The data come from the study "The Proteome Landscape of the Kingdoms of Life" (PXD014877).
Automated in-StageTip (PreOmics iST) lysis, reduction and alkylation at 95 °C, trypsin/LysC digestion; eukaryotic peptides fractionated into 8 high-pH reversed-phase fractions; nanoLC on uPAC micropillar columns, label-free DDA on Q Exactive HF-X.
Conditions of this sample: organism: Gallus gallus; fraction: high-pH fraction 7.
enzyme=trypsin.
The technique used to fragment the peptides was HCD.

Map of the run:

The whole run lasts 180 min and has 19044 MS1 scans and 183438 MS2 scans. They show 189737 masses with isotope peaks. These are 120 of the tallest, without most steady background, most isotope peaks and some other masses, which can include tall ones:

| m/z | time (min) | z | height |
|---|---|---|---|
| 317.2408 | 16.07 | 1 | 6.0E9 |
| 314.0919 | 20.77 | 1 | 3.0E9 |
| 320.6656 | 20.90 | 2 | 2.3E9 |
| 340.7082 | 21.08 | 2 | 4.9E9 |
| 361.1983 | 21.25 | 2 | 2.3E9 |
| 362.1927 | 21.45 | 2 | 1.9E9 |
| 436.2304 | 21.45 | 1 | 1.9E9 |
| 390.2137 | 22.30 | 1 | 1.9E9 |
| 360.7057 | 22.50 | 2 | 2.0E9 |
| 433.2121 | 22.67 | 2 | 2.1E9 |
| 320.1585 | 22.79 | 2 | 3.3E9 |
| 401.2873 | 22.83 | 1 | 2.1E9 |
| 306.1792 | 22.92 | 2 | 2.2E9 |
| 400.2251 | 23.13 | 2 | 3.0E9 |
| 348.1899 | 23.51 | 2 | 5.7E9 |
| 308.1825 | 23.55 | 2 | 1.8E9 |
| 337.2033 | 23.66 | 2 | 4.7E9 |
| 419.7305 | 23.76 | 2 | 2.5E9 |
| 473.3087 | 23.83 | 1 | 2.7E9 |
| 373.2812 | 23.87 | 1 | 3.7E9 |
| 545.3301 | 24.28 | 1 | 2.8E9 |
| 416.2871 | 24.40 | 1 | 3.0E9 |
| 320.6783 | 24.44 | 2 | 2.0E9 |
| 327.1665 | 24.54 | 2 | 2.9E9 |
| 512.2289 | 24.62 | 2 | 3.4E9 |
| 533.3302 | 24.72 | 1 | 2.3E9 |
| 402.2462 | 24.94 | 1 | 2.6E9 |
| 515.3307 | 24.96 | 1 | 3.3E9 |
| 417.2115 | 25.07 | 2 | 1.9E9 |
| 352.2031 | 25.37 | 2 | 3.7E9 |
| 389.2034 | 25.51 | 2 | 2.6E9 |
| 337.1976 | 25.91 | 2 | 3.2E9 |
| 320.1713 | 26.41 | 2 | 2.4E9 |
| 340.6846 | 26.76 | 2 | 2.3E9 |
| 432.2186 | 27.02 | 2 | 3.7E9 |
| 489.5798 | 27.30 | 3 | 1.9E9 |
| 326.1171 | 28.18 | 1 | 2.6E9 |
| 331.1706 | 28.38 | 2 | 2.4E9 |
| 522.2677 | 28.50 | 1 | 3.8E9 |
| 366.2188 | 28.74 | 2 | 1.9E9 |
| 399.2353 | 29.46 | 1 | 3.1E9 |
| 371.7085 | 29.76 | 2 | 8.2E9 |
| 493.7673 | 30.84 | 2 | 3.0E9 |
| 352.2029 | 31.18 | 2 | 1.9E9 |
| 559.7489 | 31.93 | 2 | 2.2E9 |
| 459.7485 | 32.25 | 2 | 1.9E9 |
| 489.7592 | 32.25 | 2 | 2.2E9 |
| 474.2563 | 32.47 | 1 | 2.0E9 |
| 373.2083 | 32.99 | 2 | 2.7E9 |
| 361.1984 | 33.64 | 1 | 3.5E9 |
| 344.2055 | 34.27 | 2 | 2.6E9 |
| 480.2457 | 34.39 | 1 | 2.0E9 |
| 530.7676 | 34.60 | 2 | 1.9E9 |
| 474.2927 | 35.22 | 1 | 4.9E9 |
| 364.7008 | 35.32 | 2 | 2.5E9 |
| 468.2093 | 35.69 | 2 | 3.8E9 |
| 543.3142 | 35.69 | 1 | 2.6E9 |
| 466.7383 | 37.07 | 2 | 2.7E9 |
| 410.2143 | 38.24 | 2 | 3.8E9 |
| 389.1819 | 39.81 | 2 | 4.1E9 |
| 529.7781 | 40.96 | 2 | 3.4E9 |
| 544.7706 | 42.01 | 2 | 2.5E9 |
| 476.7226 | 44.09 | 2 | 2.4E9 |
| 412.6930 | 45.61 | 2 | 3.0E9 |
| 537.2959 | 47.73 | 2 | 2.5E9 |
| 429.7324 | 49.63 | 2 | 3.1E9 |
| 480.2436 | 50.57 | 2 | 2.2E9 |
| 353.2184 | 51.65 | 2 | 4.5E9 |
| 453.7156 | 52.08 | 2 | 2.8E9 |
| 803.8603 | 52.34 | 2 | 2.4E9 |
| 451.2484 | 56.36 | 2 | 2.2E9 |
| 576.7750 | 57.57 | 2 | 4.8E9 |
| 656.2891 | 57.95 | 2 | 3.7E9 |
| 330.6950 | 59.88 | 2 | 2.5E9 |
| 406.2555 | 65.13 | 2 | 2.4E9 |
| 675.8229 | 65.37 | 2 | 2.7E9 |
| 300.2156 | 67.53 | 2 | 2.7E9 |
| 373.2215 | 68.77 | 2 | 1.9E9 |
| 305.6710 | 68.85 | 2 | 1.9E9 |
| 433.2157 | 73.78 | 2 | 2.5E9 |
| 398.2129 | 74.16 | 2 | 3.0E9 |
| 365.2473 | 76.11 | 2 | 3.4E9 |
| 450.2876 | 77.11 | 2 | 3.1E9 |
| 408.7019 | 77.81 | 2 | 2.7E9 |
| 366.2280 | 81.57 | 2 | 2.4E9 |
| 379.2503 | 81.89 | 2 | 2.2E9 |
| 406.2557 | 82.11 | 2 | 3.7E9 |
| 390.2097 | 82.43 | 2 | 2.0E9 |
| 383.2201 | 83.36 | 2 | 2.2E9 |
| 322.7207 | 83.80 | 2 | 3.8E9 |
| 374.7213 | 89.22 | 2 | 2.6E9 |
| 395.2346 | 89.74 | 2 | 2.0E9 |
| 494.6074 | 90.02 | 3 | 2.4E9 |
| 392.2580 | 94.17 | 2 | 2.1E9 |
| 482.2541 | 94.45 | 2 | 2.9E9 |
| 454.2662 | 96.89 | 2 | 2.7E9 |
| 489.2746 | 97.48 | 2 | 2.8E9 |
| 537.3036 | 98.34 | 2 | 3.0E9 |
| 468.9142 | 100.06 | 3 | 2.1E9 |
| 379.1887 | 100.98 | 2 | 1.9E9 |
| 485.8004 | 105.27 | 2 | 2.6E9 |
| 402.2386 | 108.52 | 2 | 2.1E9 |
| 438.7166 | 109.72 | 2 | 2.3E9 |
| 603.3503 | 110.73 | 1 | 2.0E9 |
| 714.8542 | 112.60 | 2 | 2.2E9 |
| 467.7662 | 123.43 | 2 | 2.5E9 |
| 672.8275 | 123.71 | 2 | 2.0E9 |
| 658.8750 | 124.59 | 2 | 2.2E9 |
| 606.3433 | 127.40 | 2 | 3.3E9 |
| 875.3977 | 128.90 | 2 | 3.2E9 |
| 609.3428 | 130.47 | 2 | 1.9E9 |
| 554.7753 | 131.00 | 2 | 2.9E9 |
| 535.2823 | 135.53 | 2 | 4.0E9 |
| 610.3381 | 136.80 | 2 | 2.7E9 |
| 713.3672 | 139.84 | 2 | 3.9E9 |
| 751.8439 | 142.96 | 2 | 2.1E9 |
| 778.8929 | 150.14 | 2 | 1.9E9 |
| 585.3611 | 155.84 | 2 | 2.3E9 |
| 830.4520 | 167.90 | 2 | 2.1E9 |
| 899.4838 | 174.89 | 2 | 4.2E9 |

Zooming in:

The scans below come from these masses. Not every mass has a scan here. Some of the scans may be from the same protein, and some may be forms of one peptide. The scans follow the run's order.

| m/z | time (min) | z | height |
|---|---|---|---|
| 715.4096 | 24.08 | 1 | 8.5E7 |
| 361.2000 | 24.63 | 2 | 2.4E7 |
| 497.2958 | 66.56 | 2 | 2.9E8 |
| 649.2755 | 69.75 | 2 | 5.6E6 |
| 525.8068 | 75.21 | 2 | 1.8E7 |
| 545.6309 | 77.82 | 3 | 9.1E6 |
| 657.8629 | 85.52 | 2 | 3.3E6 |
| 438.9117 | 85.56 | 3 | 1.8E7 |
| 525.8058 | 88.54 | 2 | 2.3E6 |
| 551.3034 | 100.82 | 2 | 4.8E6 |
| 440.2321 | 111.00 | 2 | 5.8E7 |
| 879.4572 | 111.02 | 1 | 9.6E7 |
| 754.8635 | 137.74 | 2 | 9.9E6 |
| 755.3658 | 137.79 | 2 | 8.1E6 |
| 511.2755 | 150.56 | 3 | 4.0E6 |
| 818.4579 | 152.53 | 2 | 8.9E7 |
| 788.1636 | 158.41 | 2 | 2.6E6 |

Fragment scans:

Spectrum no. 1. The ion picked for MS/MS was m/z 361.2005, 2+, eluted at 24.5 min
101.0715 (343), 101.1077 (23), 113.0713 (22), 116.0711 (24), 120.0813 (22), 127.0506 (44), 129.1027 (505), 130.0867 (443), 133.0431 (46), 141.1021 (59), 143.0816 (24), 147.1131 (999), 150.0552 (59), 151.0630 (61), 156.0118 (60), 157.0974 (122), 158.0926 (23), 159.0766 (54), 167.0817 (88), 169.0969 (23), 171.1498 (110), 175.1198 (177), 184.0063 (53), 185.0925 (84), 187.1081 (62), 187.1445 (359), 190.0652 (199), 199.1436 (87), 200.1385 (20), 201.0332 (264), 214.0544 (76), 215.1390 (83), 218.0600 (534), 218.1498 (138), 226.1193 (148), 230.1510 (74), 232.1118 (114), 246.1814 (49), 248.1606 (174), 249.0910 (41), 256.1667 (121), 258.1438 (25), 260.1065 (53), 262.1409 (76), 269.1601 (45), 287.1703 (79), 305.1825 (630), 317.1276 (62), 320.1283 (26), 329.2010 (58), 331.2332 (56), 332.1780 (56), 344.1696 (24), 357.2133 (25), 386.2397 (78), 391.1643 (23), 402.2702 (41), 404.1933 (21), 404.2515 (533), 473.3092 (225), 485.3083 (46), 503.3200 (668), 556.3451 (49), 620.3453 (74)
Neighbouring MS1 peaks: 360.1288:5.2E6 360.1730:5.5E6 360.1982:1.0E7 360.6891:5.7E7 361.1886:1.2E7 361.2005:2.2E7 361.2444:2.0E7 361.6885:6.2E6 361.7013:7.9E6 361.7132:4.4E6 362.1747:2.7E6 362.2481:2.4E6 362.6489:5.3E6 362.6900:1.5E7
Ranked matches:
* TM(ox)AALAK: 0.90
Fragment assignments: 101.1077: imm K | 129.1027: y(1)-H2O | 130.0867: y(1)-NH3 | 147.1131: y(1) | 185.0925: b(2)-CH4SO | 200.1385: y(2)-H2O | 218.1498: y(2) | 249.0910: b(2) | 256.1667: int AAL | 320.1283: b(3) | 329.2010: parent-CH4SO++ | 331.2332: y(3) | 391.1643: b(4) | 402.2702: y(4) | 473.3092: y(5) | 556.3451: y(6)-CH4SO | 620.3453: y(6)

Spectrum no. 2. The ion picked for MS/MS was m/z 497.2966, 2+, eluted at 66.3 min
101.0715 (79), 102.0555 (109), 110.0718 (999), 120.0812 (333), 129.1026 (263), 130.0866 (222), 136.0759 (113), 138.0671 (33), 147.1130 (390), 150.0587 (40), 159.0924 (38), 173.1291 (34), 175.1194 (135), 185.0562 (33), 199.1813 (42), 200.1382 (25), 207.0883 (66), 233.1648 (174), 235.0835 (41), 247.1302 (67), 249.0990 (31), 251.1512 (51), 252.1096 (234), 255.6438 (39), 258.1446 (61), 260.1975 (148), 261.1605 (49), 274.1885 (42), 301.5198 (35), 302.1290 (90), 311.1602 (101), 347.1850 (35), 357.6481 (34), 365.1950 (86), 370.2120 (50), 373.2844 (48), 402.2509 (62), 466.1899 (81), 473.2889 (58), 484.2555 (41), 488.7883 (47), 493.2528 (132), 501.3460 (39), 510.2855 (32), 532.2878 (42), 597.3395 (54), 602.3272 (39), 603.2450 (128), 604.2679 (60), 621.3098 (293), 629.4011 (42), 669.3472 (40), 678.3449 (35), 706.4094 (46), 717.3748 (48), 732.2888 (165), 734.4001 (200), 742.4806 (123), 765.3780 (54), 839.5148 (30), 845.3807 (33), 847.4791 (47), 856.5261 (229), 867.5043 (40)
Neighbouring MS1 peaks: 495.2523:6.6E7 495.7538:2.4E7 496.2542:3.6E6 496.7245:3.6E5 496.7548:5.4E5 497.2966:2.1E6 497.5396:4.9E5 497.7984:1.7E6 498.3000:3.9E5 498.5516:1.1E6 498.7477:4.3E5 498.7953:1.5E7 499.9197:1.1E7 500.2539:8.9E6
Ranked matches:
* HNIQQLLK: 0.75
* HNIQQILK: 0.25
Fragment assignments, taking the likeliest candidate: 101.0715: imm Q | 110.0718: imm H | 129.1026: y(1)-H2O | 130.0866: y(1)-NH3 | 147.1130: y(1) | 235.0835: b(2)-NH3 | 247.1302: b(4)++ | 252.1096: b(2) | 260.1975: y(2) | 311.1602: b(5)++ | 347.1850: b(3)-H2O | 365.1950: b(3) | 370.2120: int IQQ | 373.2844: y(3) | 484.2555: int NIQQ | 488.7883: parent-NH3++ | 493.2528: b(4) | 501.3460: y(4) | 621.3098: b(5) | 629.4011: y(5) | 717.3748: b(6)-NH3 | 734.4001: b(6) | 742.4806: y(6) | 847.4791: b(7) | 856.5261: y(7)

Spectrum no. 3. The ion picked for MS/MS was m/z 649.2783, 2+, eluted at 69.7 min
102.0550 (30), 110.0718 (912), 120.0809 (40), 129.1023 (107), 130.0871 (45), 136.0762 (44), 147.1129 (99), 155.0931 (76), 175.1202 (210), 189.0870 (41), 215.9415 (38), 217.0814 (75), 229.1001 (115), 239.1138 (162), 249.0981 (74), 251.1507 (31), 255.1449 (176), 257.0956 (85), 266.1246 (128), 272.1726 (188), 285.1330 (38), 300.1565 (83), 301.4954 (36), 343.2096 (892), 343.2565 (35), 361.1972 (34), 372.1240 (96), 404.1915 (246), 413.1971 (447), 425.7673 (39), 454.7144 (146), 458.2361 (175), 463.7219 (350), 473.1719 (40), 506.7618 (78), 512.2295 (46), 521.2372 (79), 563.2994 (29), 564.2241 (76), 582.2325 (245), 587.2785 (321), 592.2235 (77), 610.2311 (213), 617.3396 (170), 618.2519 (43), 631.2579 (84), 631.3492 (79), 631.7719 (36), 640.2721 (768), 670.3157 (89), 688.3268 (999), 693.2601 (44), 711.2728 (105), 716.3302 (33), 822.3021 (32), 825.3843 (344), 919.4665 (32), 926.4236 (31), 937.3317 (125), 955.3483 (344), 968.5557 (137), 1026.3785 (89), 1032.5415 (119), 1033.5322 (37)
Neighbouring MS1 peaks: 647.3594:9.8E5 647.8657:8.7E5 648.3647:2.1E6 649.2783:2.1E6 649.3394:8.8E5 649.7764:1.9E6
Ranked matches:
* C(pyrocam)LDTHTEDAPR: 0.75
* anything else: 0.25
Fragment assignments: 102.0550: imm E | 110.0718: imm H | 175.1202: y(1) | 189.0870: int DT-CO | 217.0814: int DT | 229.1001: a(2) | 239.1138: int TH | 255.1449: y(2)-NH3 | 257.0956: b(2) | 272.1726: y(2) | 343.2096: y(3) | 372.1240: b(3) | 404.1915: y(7)-H2O++ | 413.1971: y(7)++ | 454.7144: y(8)-H2O++ | 458.2361: y(4) | 463.7219: y(8)++ | 473.1719: b(4) | 512.2295: y(9)-H2O++ | 521.2372: y(9)++ | 582.2325: a(5) | 587.2785: y(5) | 592.2235: b(5)-H2O | 610.2311: b(5) | 640.2721: parent-H2O++ | 670.3157: y(6)-H2O | 688.3268: y(6) | 693.2601: b(6)-H2O | 711.2728: b(6) | 822.3021: b(7)-H2O | 825.3843: y(7) | 926.4236: y(8) | 937.3317: b(8)-H2O | 955.3483: b(8) | 1026.3785: b(9)

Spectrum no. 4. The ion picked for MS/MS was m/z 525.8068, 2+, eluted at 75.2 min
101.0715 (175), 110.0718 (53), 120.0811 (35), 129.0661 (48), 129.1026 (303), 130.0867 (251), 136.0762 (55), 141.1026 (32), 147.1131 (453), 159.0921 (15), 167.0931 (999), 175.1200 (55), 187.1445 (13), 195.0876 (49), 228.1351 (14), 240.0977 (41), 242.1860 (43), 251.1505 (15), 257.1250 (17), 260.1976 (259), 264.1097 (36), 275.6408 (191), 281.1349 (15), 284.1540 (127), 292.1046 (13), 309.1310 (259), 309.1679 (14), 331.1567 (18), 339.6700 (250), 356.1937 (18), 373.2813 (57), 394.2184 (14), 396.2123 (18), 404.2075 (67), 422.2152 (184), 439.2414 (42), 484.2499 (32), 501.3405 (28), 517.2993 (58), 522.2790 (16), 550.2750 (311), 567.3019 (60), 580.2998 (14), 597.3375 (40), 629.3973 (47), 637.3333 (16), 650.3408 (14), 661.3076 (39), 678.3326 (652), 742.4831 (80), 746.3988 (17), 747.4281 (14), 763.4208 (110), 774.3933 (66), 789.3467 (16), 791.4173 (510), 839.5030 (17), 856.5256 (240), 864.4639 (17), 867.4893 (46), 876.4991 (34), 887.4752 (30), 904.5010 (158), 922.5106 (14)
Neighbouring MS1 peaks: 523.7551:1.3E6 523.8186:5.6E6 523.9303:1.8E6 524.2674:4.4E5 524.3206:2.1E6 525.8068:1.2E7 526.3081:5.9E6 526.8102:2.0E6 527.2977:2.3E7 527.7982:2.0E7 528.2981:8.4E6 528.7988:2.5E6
Ranked matches:
* H(cam)NIQQLLK: 0.60
* (cam)-HNIQQLLK: 0.25
* anything else: 0.15
Fragment assignments, taking the likeliest candidate: 101.0715: imm Q | 110.0718: imm H | 129.1026: y(1)-H2O | 130.0867: y(1)-NH3 | 147.1131: y(1) | 167.0931: a(1) | 228.1351: int NI | 242.1860: y(2)-H2O | 257.1250: int QQ | 260.1976: y(2) | 275.6408: b(4)++ | 281.1349: a(2) | 292.1046: b(2)-NH3 | 309.1310: b(2) | 331.1567: b(5)-NH3++ | 339.6700: b(5)++ | 356.1937: int NIQ | 373.2813: y(3) | 394.2184: a(3) | 396.2123: b(6)++ | 404.2075: b(3)-H2O | 422.2152: b(3) | 484.2499: int NIQQ | 501.3405: y(4) | 517.2993: parent-NH3++ | 522.2790: a(4) | 550.2750: b(4) | 629.3973: y(5) | 650.3408: a(5) | 661.3076: b(5)-NH3 | 678.3326: b(5) | 742.4831: y(6) | 763.4208: a(6) | 774.3933: b(6)-NH3 | 791.4173: b(6) | 839.5030: y(7)-NH3 | 856.5256: y(7) | 887.4752: b(7)-NH3 | 904.5010: b(7)

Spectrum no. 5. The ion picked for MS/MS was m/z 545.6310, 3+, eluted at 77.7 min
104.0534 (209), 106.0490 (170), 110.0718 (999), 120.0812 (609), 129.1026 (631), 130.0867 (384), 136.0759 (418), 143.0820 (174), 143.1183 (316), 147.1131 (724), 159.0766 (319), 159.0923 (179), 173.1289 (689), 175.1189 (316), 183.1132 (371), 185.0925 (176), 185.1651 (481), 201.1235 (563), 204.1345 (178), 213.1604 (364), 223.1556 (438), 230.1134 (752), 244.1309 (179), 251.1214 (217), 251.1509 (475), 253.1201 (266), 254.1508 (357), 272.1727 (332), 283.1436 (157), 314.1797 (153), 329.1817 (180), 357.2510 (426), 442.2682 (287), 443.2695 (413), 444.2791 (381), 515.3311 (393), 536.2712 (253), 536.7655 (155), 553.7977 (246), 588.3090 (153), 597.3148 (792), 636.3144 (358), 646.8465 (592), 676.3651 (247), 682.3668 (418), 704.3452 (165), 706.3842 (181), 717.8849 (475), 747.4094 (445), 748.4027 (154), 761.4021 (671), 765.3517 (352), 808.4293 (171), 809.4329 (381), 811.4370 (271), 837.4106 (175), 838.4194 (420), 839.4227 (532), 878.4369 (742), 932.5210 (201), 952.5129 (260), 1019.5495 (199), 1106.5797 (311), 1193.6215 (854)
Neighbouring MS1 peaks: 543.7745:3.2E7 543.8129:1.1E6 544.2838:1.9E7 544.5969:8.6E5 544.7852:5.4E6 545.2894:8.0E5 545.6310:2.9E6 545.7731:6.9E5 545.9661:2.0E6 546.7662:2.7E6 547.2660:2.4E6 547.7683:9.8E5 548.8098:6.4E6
Ranked matches:
* ISAAVSSSK(cam)AMTSPLK: 0.90
Fragment assignments: 104.0534: imm M | 129.1026: y(1)-H2O | 130.0867: y(1)-NH3 | 143.0820: int AA | 147.1131: y(1) | 159.0766: int SA | 173.1289: a(2) | 183.1132: b(2)-H2O | 185.0925: int SP | 201.1235: b(2) | 230.1134: int SAA | 254.1508: b(3)-H2O | 329.1817: int SAAV | 357.2510: y(3) | 442.2682: b(5) | 444.2791: y(4) | 553.7977: y(10)++ | 588.3090: y(11)-H2O++ | 597.3148: y(11)++ | 646.8465: y(12)++ | 676.3651: y(6) | 682.3668: y(13)++ | 717.8849: y(14)++ | 747.4094: y(7) | 761.4021: y(15)++ | 932.5210: y(8) | 1019.5495: y(9) | 1106.5797: y(10) | 1193.6215: y(11)

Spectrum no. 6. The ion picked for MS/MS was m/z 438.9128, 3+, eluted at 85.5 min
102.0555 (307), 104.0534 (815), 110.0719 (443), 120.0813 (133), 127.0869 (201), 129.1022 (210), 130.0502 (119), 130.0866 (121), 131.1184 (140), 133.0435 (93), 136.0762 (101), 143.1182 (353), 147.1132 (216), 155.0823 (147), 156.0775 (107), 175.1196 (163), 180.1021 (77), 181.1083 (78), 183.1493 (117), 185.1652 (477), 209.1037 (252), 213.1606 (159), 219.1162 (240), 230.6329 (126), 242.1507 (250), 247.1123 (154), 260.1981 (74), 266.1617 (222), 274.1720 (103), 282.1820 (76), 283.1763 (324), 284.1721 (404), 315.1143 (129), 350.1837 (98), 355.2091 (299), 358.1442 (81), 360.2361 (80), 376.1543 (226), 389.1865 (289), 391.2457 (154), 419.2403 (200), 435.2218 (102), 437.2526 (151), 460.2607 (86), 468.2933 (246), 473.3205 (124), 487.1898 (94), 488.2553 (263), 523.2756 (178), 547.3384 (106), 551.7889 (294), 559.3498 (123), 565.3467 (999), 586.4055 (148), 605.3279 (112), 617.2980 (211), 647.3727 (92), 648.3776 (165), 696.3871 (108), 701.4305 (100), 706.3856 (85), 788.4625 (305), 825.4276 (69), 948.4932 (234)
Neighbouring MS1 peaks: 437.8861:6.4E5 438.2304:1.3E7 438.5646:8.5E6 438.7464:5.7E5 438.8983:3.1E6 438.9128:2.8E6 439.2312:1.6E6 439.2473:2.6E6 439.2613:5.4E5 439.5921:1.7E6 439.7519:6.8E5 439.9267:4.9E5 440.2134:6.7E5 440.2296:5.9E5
Ranked matches:
* VLGPC(cam)SDILK(cam)R: 0.90
Fragment assignments: 133.0435: imm C(cam) | 175.1196: y(1) | 185.1652: a(2) | 213.1606: b(2) | 360.2361: y(2) | 473.3205: y(3) | 523.2756: y(8)++ | 551.7889: y(9)++ | 586.4055: y(4) | 701.4305: y(5) | 788.4625: y(6) | 948.4932: y(7)

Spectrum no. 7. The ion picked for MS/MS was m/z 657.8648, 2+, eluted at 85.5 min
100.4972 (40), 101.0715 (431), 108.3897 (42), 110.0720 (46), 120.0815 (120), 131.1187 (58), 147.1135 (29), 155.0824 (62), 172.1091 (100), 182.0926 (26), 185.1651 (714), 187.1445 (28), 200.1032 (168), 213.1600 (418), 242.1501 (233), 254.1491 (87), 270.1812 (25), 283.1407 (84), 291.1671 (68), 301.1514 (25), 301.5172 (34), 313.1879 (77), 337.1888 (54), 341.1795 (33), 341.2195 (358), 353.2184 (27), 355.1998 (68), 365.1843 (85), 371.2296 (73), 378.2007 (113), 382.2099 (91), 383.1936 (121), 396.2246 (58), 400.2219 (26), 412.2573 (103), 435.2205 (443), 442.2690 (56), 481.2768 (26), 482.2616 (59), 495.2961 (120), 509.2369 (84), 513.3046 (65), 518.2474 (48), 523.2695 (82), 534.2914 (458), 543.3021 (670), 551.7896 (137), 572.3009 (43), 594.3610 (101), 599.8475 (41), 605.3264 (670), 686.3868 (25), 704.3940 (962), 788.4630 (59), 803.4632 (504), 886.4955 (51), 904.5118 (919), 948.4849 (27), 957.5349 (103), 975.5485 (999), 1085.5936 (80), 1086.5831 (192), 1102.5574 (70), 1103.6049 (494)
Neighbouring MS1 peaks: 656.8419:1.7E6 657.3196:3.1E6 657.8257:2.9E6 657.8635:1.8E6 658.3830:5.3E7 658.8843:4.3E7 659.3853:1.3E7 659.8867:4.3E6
Ranked matches:
* VLGPC(cam)SDILK(cam)R: 0.25
* anything else: 0.75
Fragment assignments: 185.1651: a(2) | 213.1600: b(2) | 270.1812: b(3) | 523.2695: y(8)++ | 551.7896: y(9)++ | 788.4630: y(6) | 948.4849: y(7) | 1102.5574: y(9)

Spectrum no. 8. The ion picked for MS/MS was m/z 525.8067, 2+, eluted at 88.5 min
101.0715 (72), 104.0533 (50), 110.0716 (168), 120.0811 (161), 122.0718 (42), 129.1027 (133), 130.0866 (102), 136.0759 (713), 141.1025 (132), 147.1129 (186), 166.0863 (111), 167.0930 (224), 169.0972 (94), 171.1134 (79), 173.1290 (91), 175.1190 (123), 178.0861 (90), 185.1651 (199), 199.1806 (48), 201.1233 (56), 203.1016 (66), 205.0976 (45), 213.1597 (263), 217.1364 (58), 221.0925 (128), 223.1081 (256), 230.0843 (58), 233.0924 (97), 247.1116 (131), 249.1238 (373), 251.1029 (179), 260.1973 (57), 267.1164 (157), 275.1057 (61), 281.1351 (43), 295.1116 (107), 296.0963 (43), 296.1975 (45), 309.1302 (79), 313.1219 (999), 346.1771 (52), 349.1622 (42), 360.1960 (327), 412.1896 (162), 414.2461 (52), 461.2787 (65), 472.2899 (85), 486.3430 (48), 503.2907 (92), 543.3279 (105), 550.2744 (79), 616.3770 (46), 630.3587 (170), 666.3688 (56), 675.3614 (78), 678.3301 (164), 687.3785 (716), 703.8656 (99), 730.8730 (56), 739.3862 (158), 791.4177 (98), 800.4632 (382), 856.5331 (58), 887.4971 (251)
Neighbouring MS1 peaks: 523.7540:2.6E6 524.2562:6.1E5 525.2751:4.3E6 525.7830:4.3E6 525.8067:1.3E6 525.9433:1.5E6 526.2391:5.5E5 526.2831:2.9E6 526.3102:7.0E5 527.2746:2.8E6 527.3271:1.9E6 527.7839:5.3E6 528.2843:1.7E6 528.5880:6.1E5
Ranked matches:
* H(cam)NIQQLLK: 0.30
* (cam)-HNIQQLLK: 0.10
* anything else: 0.60
Fragment assignments, taking the likeliest candidate: 101.0715: imm Q | 110.0716: imm H | 129.1027: y(1)-H2O | 130.0866: y(1)-NH3 | 147.1129: y(1) | 167.0930: a(1) | 260.1973: y(2) | 281.1351: a(2) | 309.1302: b(2) | 550.2744: b(4) | 678.3301: b(5) | 791.4177: b(6) | 856.5331: y(7)

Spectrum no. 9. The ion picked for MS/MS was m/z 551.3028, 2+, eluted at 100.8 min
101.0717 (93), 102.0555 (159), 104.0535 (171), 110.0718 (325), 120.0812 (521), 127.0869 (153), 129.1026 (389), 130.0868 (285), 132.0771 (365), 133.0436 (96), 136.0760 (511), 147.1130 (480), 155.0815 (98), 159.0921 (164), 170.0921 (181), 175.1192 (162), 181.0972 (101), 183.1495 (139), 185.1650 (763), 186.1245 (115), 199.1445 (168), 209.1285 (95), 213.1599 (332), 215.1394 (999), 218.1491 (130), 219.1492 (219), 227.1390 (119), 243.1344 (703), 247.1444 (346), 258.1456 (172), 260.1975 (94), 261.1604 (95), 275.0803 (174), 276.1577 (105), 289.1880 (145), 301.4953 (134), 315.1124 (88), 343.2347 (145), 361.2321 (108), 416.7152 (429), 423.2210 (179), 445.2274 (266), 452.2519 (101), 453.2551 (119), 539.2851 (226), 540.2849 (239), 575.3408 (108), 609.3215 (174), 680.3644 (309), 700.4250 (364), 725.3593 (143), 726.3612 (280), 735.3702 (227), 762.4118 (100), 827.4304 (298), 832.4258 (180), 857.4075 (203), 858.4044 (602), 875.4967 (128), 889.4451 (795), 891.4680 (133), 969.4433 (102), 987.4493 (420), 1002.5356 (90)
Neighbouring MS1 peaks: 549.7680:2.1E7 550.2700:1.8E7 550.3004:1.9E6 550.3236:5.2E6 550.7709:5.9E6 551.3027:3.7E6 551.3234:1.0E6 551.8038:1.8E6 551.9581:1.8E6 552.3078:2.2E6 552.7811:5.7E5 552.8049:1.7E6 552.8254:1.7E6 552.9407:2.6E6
Compared with scan 6, the neutral mass is about 213.13 Da lighter. The peaks in common include that scan's b(2). Shifted by that mass, divided by the ion's charge: that scan's y(2) to 147.1130 (y(1) here), y(3) to 260.1975 (y(2) here), y(6) to 575.3408 (y(5) here), y(7) to 735.3702 (y(6) here), y(8)++ to 416.7152 (y(7)++ here).
Ranked matches:
* VLGPC(cam)SDILK: 0.99
Fragment assignments: 129.1026: y(1)-H2O | 130.0868: y(1)-NH3 | 133.0436: imm C(cam) | 147.1130: y(1) | 185.1650: a(2) | 213.1599: b(2) | 260.1975: y(2) | 315.1124: int GPC(cam) | 416.7152: y(7)++ | 445.2274: y(8)++ | 575.3408: y(5) | 735.3702: y(6) | 832.4258: y(7) | 889.4451: y(8) | 1002.5356: y(9)
Apparently also in the isolation window: IEMWSYAAK [z=2] - 218.1491: y(2) | 243.1344: b(2) | 289.1880: y(3) | 452.2519: y(4) | 539.2851: y(5) | 725.3593: y(6)

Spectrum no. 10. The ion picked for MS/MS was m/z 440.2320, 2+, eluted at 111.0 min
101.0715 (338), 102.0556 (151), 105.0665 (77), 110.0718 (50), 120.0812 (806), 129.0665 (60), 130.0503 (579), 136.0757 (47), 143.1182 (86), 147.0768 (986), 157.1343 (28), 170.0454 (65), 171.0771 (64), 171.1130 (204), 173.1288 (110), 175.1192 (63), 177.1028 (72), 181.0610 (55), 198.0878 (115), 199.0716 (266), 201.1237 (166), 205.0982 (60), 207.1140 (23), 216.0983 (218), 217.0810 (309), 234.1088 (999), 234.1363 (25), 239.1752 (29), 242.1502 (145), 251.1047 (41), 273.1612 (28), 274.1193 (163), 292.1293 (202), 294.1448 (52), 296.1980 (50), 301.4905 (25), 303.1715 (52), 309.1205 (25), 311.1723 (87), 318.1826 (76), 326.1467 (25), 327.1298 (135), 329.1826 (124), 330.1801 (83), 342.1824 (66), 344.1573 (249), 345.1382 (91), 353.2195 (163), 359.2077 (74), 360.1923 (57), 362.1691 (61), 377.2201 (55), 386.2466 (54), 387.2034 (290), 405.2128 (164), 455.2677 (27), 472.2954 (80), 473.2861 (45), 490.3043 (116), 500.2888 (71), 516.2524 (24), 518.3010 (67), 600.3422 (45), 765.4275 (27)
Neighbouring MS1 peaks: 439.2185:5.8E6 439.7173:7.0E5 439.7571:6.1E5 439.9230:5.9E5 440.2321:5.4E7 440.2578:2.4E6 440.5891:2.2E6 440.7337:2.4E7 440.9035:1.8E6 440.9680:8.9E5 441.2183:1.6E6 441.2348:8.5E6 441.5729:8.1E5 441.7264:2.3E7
Ranked matches:
* LGFSLQSQ: 0.99
Fragment assignments: 101.0715: imm Q | 120.0812: imm F | 129.0665: y(1)-H2O | 130.0503: y(1)-NH3 | 143.1182: a(2) | 147.0768: y(1) | 171.1130: b(2) | 173.1288: int SL-CO | 177.1028: int GF-CO | 201.1237: int SL | 205.0982: int GF | 216.0983: y(2)-H2O | 217.0810: y(2)-NH3 | 234.1088: y(2) | 242.1502: int LQ | 274.1193: int GFS-H2O | 292.1293: int GFS | 311.1723: int SLQ-H2O | 318.1826: b(3) | 329.1826: int SLQ | 344.1573: y(3)-H2O | 345.1382: y(3)-NH3 | 362.1691: y(3) | 377.2201: a(4) | 387.2034: b(4)-H2O | 405.2128: b(4) | 490.3043: a(5) | 500.2888: b(5)-H2O | 518.3010: b(5)

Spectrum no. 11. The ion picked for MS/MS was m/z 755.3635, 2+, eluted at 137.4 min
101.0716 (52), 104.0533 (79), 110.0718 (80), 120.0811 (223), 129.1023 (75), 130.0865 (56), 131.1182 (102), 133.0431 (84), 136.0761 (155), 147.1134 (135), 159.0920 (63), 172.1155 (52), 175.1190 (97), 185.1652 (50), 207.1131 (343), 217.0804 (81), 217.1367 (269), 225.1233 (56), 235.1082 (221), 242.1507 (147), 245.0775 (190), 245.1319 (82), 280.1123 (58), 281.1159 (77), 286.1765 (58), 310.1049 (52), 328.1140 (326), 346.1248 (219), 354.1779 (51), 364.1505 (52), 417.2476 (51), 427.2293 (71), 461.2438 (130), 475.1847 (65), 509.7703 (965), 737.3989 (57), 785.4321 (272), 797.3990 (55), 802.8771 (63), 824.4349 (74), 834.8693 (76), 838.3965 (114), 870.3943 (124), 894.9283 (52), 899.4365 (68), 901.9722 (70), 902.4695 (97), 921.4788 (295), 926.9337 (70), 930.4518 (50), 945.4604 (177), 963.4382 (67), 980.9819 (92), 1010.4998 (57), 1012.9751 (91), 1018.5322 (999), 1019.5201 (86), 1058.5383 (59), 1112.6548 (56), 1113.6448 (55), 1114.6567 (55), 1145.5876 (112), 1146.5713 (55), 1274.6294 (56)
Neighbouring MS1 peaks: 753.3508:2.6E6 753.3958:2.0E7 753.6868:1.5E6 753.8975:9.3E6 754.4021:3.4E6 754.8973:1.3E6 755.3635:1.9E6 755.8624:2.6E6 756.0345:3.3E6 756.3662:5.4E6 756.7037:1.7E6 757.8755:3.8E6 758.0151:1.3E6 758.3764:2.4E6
Ranked matches:
* SFESLC(cam)PQQWVK with an M+1 precursor: 0.99
Fragment assignments: 101.0716: imm Q | 120.0811: imm F | 129.1023: y(1)-H2O | 130.0865: y(1)-NH3 | 133.0431: imm C(cam) | 147.1134: y(1) | 159.0920: imm W | 207.1131: a(2) | 235.1082: b(2) | 354.1779: int PQQ | 364.1505: b(3) | 785.4321: y(6) | 945.4604: y(7) | 1058.5383: y(8) | 1145.5876: y(9) | 1274.6294: y(10)

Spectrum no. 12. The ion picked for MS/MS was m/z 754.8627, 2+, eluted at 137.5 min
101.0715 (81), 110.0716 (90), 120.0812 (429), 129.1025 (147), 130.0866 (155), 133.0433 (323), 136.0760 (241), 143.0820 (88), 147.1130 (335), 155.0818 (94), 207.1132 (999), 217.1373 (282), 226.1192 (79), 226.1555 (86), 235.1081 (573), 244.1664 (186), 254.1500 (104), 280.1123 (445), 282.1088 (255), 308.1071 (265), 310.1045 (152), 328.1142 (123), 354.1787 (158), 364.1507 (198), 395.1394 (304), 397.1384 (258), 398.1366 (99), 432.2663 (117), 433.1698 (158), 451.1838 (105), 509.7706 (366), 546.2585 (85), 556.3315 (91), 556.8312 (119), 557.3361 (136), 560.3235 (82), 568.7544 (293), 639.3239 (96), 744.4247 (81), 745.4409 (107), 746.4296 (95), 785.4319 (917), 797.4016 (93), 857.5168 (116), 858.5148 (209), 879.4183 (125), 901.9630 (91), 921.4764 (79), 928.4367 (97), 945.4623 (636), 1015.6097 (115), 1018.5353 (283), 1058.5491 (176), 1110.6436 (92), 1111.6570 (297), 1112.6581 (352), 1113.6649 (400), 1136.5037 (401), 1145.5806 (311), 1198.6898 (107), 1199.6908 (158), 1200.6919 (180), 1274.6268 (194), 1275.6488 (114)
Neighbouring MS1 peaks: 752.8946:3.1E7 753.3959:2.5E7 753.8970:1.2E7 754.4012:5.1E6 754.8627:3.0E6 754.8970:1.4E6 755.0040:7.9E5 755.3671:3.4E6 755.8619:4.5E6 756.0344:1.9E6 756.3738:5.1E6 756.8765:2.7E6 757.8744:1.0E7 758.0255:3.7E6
Ranked matches:
* SFESLC(cam)PQQWVK: 0.99
Fragment assignments: 101.0715: imm Q | 120.0812: imm F | 129.1025: y(1)-H2O | 130.0866: y(1)-NH3 | 133.0433: imm C(cam) | 147.1130: y(1) | 207.1132: a(2) | 235.1081: b(2) | 354.1787: int PQQ | 364.1507: b(3) | 432.2663: y(3) | 433.1698: b(4)-H2O | 451.1838: b(4) | 546.2585: b(5)-H2O | 560.3235: y(4) | 639.3239: int PQQWV | 785.4319: y(6) | 928.4367: y(7)-NH3 | 945.4623: y(7) | 1058.5491: y(8) | 1145.5806: y(9) | 1274.6268: y(10)

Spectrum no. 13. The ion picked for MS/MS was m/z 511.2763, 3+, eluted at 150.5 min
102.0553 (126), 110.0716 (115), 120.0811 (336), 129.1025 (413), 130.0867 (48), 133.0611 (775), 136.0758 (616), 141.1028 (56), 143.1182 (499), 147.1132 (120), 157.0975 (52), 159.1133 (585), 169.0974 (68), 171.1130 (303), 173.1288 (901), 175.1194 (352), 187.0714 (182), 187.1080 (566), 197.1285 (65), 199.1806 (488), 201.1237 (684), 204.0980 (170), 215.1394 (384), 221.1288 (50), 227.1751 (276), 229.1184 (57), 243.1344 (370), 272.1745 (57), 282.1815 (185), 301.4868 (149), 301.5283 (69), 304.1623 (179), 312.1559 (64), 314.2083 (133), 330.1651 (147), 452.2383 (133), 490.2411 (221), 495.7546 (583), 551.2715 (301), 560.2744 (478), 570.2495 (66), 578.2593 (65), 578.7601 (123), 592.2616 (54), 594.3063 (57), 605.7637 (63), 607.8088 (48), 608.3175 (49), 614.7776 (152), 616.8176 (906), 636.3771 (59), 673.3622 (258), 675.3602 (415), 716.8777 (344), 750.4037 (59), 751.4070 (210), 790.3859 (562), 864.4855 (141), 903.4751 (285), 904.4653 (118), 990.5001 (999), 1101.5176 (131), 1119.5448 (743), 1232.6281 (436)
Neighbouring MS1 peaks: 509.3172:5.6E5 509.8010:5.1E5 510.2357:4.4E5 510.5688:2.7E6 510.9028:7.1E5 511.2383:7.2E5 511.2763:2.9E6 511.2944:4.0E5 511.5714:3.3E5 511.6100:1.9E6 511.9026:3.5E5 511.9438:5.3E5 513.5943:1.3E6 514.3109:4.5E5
Ranked matches:
* VSILESLDK(cam)WER: 0.90
Fragment assignments: 102.0553: imm E | 159.1133: a(2) | 169.0974: b(2)-H2O | 173.1288: int SI-CO | 175.1194: y(1) | 187.1080: b(2) | 199.1806: int IL-CO | 201.1237: int SI | 215.1394: int LE-CO | 227.1751: int IL | 229.1184: int LD | 243.1344: int LE | 282.1815: b(3)-H2O | 304.1623: y(2) | 312.1559: int LES-H2O | 314.2083: int SIL | 330.1651: int LES | 452.2383: y(6)++ | 490.2411: y(3) | 495.7546: y(7)++ | 551.2715: y(8)-H2O++ | 560.2744: y(8)++ | 607.8088: y(9)-H2O++ | 616.8176: y(9)++ | 673.3622: y(10)++ | 675.3602: y(4) | 716.8777: y(11)++ | 790.3859: y(5) | 903.4751: y(6) | 990.5001: y(7) | 1119.5448: y(8) | 1232.6281: y(9)

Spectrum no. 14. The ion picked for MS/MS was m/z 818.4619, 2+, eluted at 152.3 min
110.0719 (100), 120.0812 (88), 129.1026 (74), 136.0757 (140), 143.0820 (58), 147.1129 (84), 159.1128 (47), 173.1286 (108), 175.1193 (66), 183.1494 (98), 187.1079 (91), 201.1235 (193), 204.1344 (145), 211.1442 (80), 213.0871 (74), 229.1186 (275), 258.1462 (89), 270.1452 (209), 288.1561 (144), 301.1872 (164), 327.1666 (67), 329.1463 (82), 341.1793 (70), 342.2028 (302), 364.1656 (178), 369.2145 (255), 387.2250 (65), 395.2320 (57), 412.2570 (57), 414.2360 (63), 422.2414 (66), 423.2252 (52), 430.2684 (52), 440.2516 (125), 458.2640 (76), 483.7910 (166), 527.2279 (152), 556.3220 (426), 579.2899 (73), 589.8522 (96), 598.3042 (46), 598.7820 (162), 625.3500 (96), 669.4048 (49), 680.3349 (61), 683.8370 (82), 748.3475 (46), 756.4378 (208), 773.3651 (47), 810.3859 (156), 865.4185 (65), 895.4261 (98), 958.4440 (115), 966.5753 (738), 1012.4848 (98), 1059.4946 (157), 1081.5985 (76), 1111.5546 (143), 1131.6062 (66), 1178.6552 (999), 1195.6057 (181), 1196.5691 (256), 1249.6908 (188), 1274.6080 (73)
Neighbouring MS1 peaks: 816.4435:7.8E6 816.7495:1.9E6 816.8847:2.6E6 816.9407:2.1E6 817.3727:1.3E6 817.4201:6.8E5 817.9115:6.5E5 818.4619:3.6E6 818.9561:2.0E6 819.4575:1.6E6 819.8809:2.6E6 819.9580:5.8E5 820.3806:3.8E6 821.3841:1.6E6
Ranked matches:
* SLSVAPDPISIPGNLR: 0.90
Fragment assignments: 159.1128: int SV-CO | 173.1286: a(2) | 175.1193: y(1) | 183.1494: int PI-CO | 187.1079: int SV | 201.1235: b(2) | 211.1442: int PI | 213.0871: int PD | 258.1462: int SVA | 270.1452: b(3)-H2O | 288.1561: b(3) | 369.2145: b(4)-H2O | 387.2250: b(4) | 423.2252: int PDPI | 430.2684: a(5) | 440.2516: b(5)-H2O | 458.2640: b(5) | 483.7910: y(9)++ | 556.3220: y(5) | 625.3500: y(12)++ | 669.4048: y(6) | 756.4378: y(7) | 966.5753: y(9) | 1081.5985: y(10) | 1178.6552: y(11) | 1249.6908: y(12)

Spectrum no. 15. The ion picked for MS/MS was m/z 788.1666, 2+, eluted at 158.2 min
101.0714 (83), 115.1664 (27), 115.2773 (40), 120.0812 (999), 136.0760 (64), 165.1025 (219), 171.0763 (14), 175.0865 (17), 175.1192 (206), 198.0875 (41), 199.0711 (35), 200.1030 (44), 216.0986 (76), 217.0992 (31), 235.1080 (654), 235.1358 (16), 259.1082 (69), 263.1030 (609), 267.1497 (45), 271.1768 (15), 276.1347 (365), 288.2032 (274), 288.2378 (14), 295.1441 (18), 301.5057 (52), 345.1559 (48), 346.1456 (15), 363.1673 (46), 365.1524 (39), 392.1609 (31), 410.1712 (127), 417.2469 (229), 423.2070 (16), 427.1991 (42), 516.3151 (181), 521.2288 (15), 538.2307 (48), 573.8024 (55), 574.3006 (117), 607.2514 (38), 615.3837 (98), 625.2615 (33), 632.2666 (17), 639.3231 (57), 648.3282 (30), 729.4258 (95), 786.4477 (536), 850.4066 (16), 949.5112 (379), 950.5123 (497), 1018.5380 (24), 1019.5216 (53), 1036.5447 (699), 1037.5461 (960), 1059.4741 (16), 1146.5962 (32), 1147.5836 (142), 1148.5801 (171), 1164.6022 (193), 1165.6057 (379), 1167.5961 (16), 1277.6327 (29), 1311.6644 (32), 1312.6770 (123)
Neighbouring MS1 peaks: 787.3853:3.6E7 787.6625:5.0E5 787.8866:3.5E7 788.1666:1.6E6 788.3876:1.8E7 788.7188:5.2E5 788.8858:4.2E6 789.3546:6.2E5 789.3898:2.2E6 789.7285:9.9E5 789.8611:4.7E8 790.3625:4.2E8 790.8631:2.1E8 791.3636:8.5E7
Ranked matches: no confident match
Seems to contain ions of: DFFQSYGNVVELR [z=2] - 175.1192: y(1) | 263.1030: b(2) | 288.2032: y(2) | 410.1712: b(3) | 417.2469: y(3) | 516.3151: y(4) | 538.2307: b(4) | 615.3837: y(5) | 625.2615: b(5) | 729.4258: y(6) | 786.4477: y(7) | 949.5112: y(8) | 1036.5447: y(9) | 1164.6022: y(10) | 1311.6644: y(11)

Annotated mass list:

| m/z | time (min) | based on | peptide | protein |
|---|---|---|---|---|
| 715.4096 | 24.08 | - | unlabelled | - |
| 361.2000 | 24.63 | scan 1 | TM(ox)AALAK | PRKAR1A (or a close relative) |
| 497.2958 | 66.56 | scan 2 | HNIQQLLK (I or L uncertain) | PRKAR1A (or a close relative) |
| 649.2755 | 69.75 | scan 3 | C(pyrocam)LDTHTEDAPR (uncertain) | COA6, if the peptide is right |
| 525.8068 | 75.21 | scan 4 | H(cam)NIQQLLK (site uncertain) | PRKAR1A (or a close relative) |
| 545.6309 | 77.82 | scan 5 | ISAAVSSSK(cam)AMTSPLK | GM2A |
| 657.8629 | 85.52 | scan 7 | VLGPC(cam)SDILK(cam)R (only a guess) | PRKAR1A (or a close relative), if the peptide is right |
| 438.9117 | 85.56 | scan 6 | VLGPC(cam)SDILK(cam)R | PRKAR1A (or a close relative) |
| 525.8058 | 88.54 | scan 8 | H(cam)NIQQLLK (only a guess) | PRKAR1A (or a close relative), if the peptide is right |
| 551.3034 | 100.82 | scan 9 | VLGPC(cam)SDILK | PRKAR1A (or a close relative) |
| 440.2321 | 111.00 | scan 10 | LGFSLQSQ | GM2A |
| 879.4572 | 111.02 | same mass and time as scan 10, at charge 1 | LGFSLQSQ | GM2A |
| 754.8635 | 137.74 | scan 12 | SFESLC(cam)PQQWVK | COA6 |
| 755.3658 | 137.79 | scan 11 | SFESLC(cam)PQQWVK with an M+1 precursor | COA6 |
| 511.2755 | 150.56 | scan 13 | VSILESLDK(cam)WER | PRKAR1A (or a close relative) |
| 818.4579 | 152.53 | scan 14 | SLSVAPDPISIPGNLR | GM2A |
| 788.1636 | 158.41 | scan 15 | unlabelled | - |

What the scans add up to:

- Scans 1, 2, 4, 6, 9 and 13: 5 peptides of cAMP-dependent protein kinase type I-alpha regulatory subunit (PRKAR1A, Q5ZM91). These scans cover residues 25-32, 125-131, 254-265 and 359-369 of its 382 residues. Each could also come from a close relative. Scans 7 and 8 may belong here too.
- Scans 5, 10 and 14: 3 peptides of Ganglioside GM2 activator (GM2A, A0A8V0Z086). These scans cover residues 59-90 and 195-202 of its 202 residues.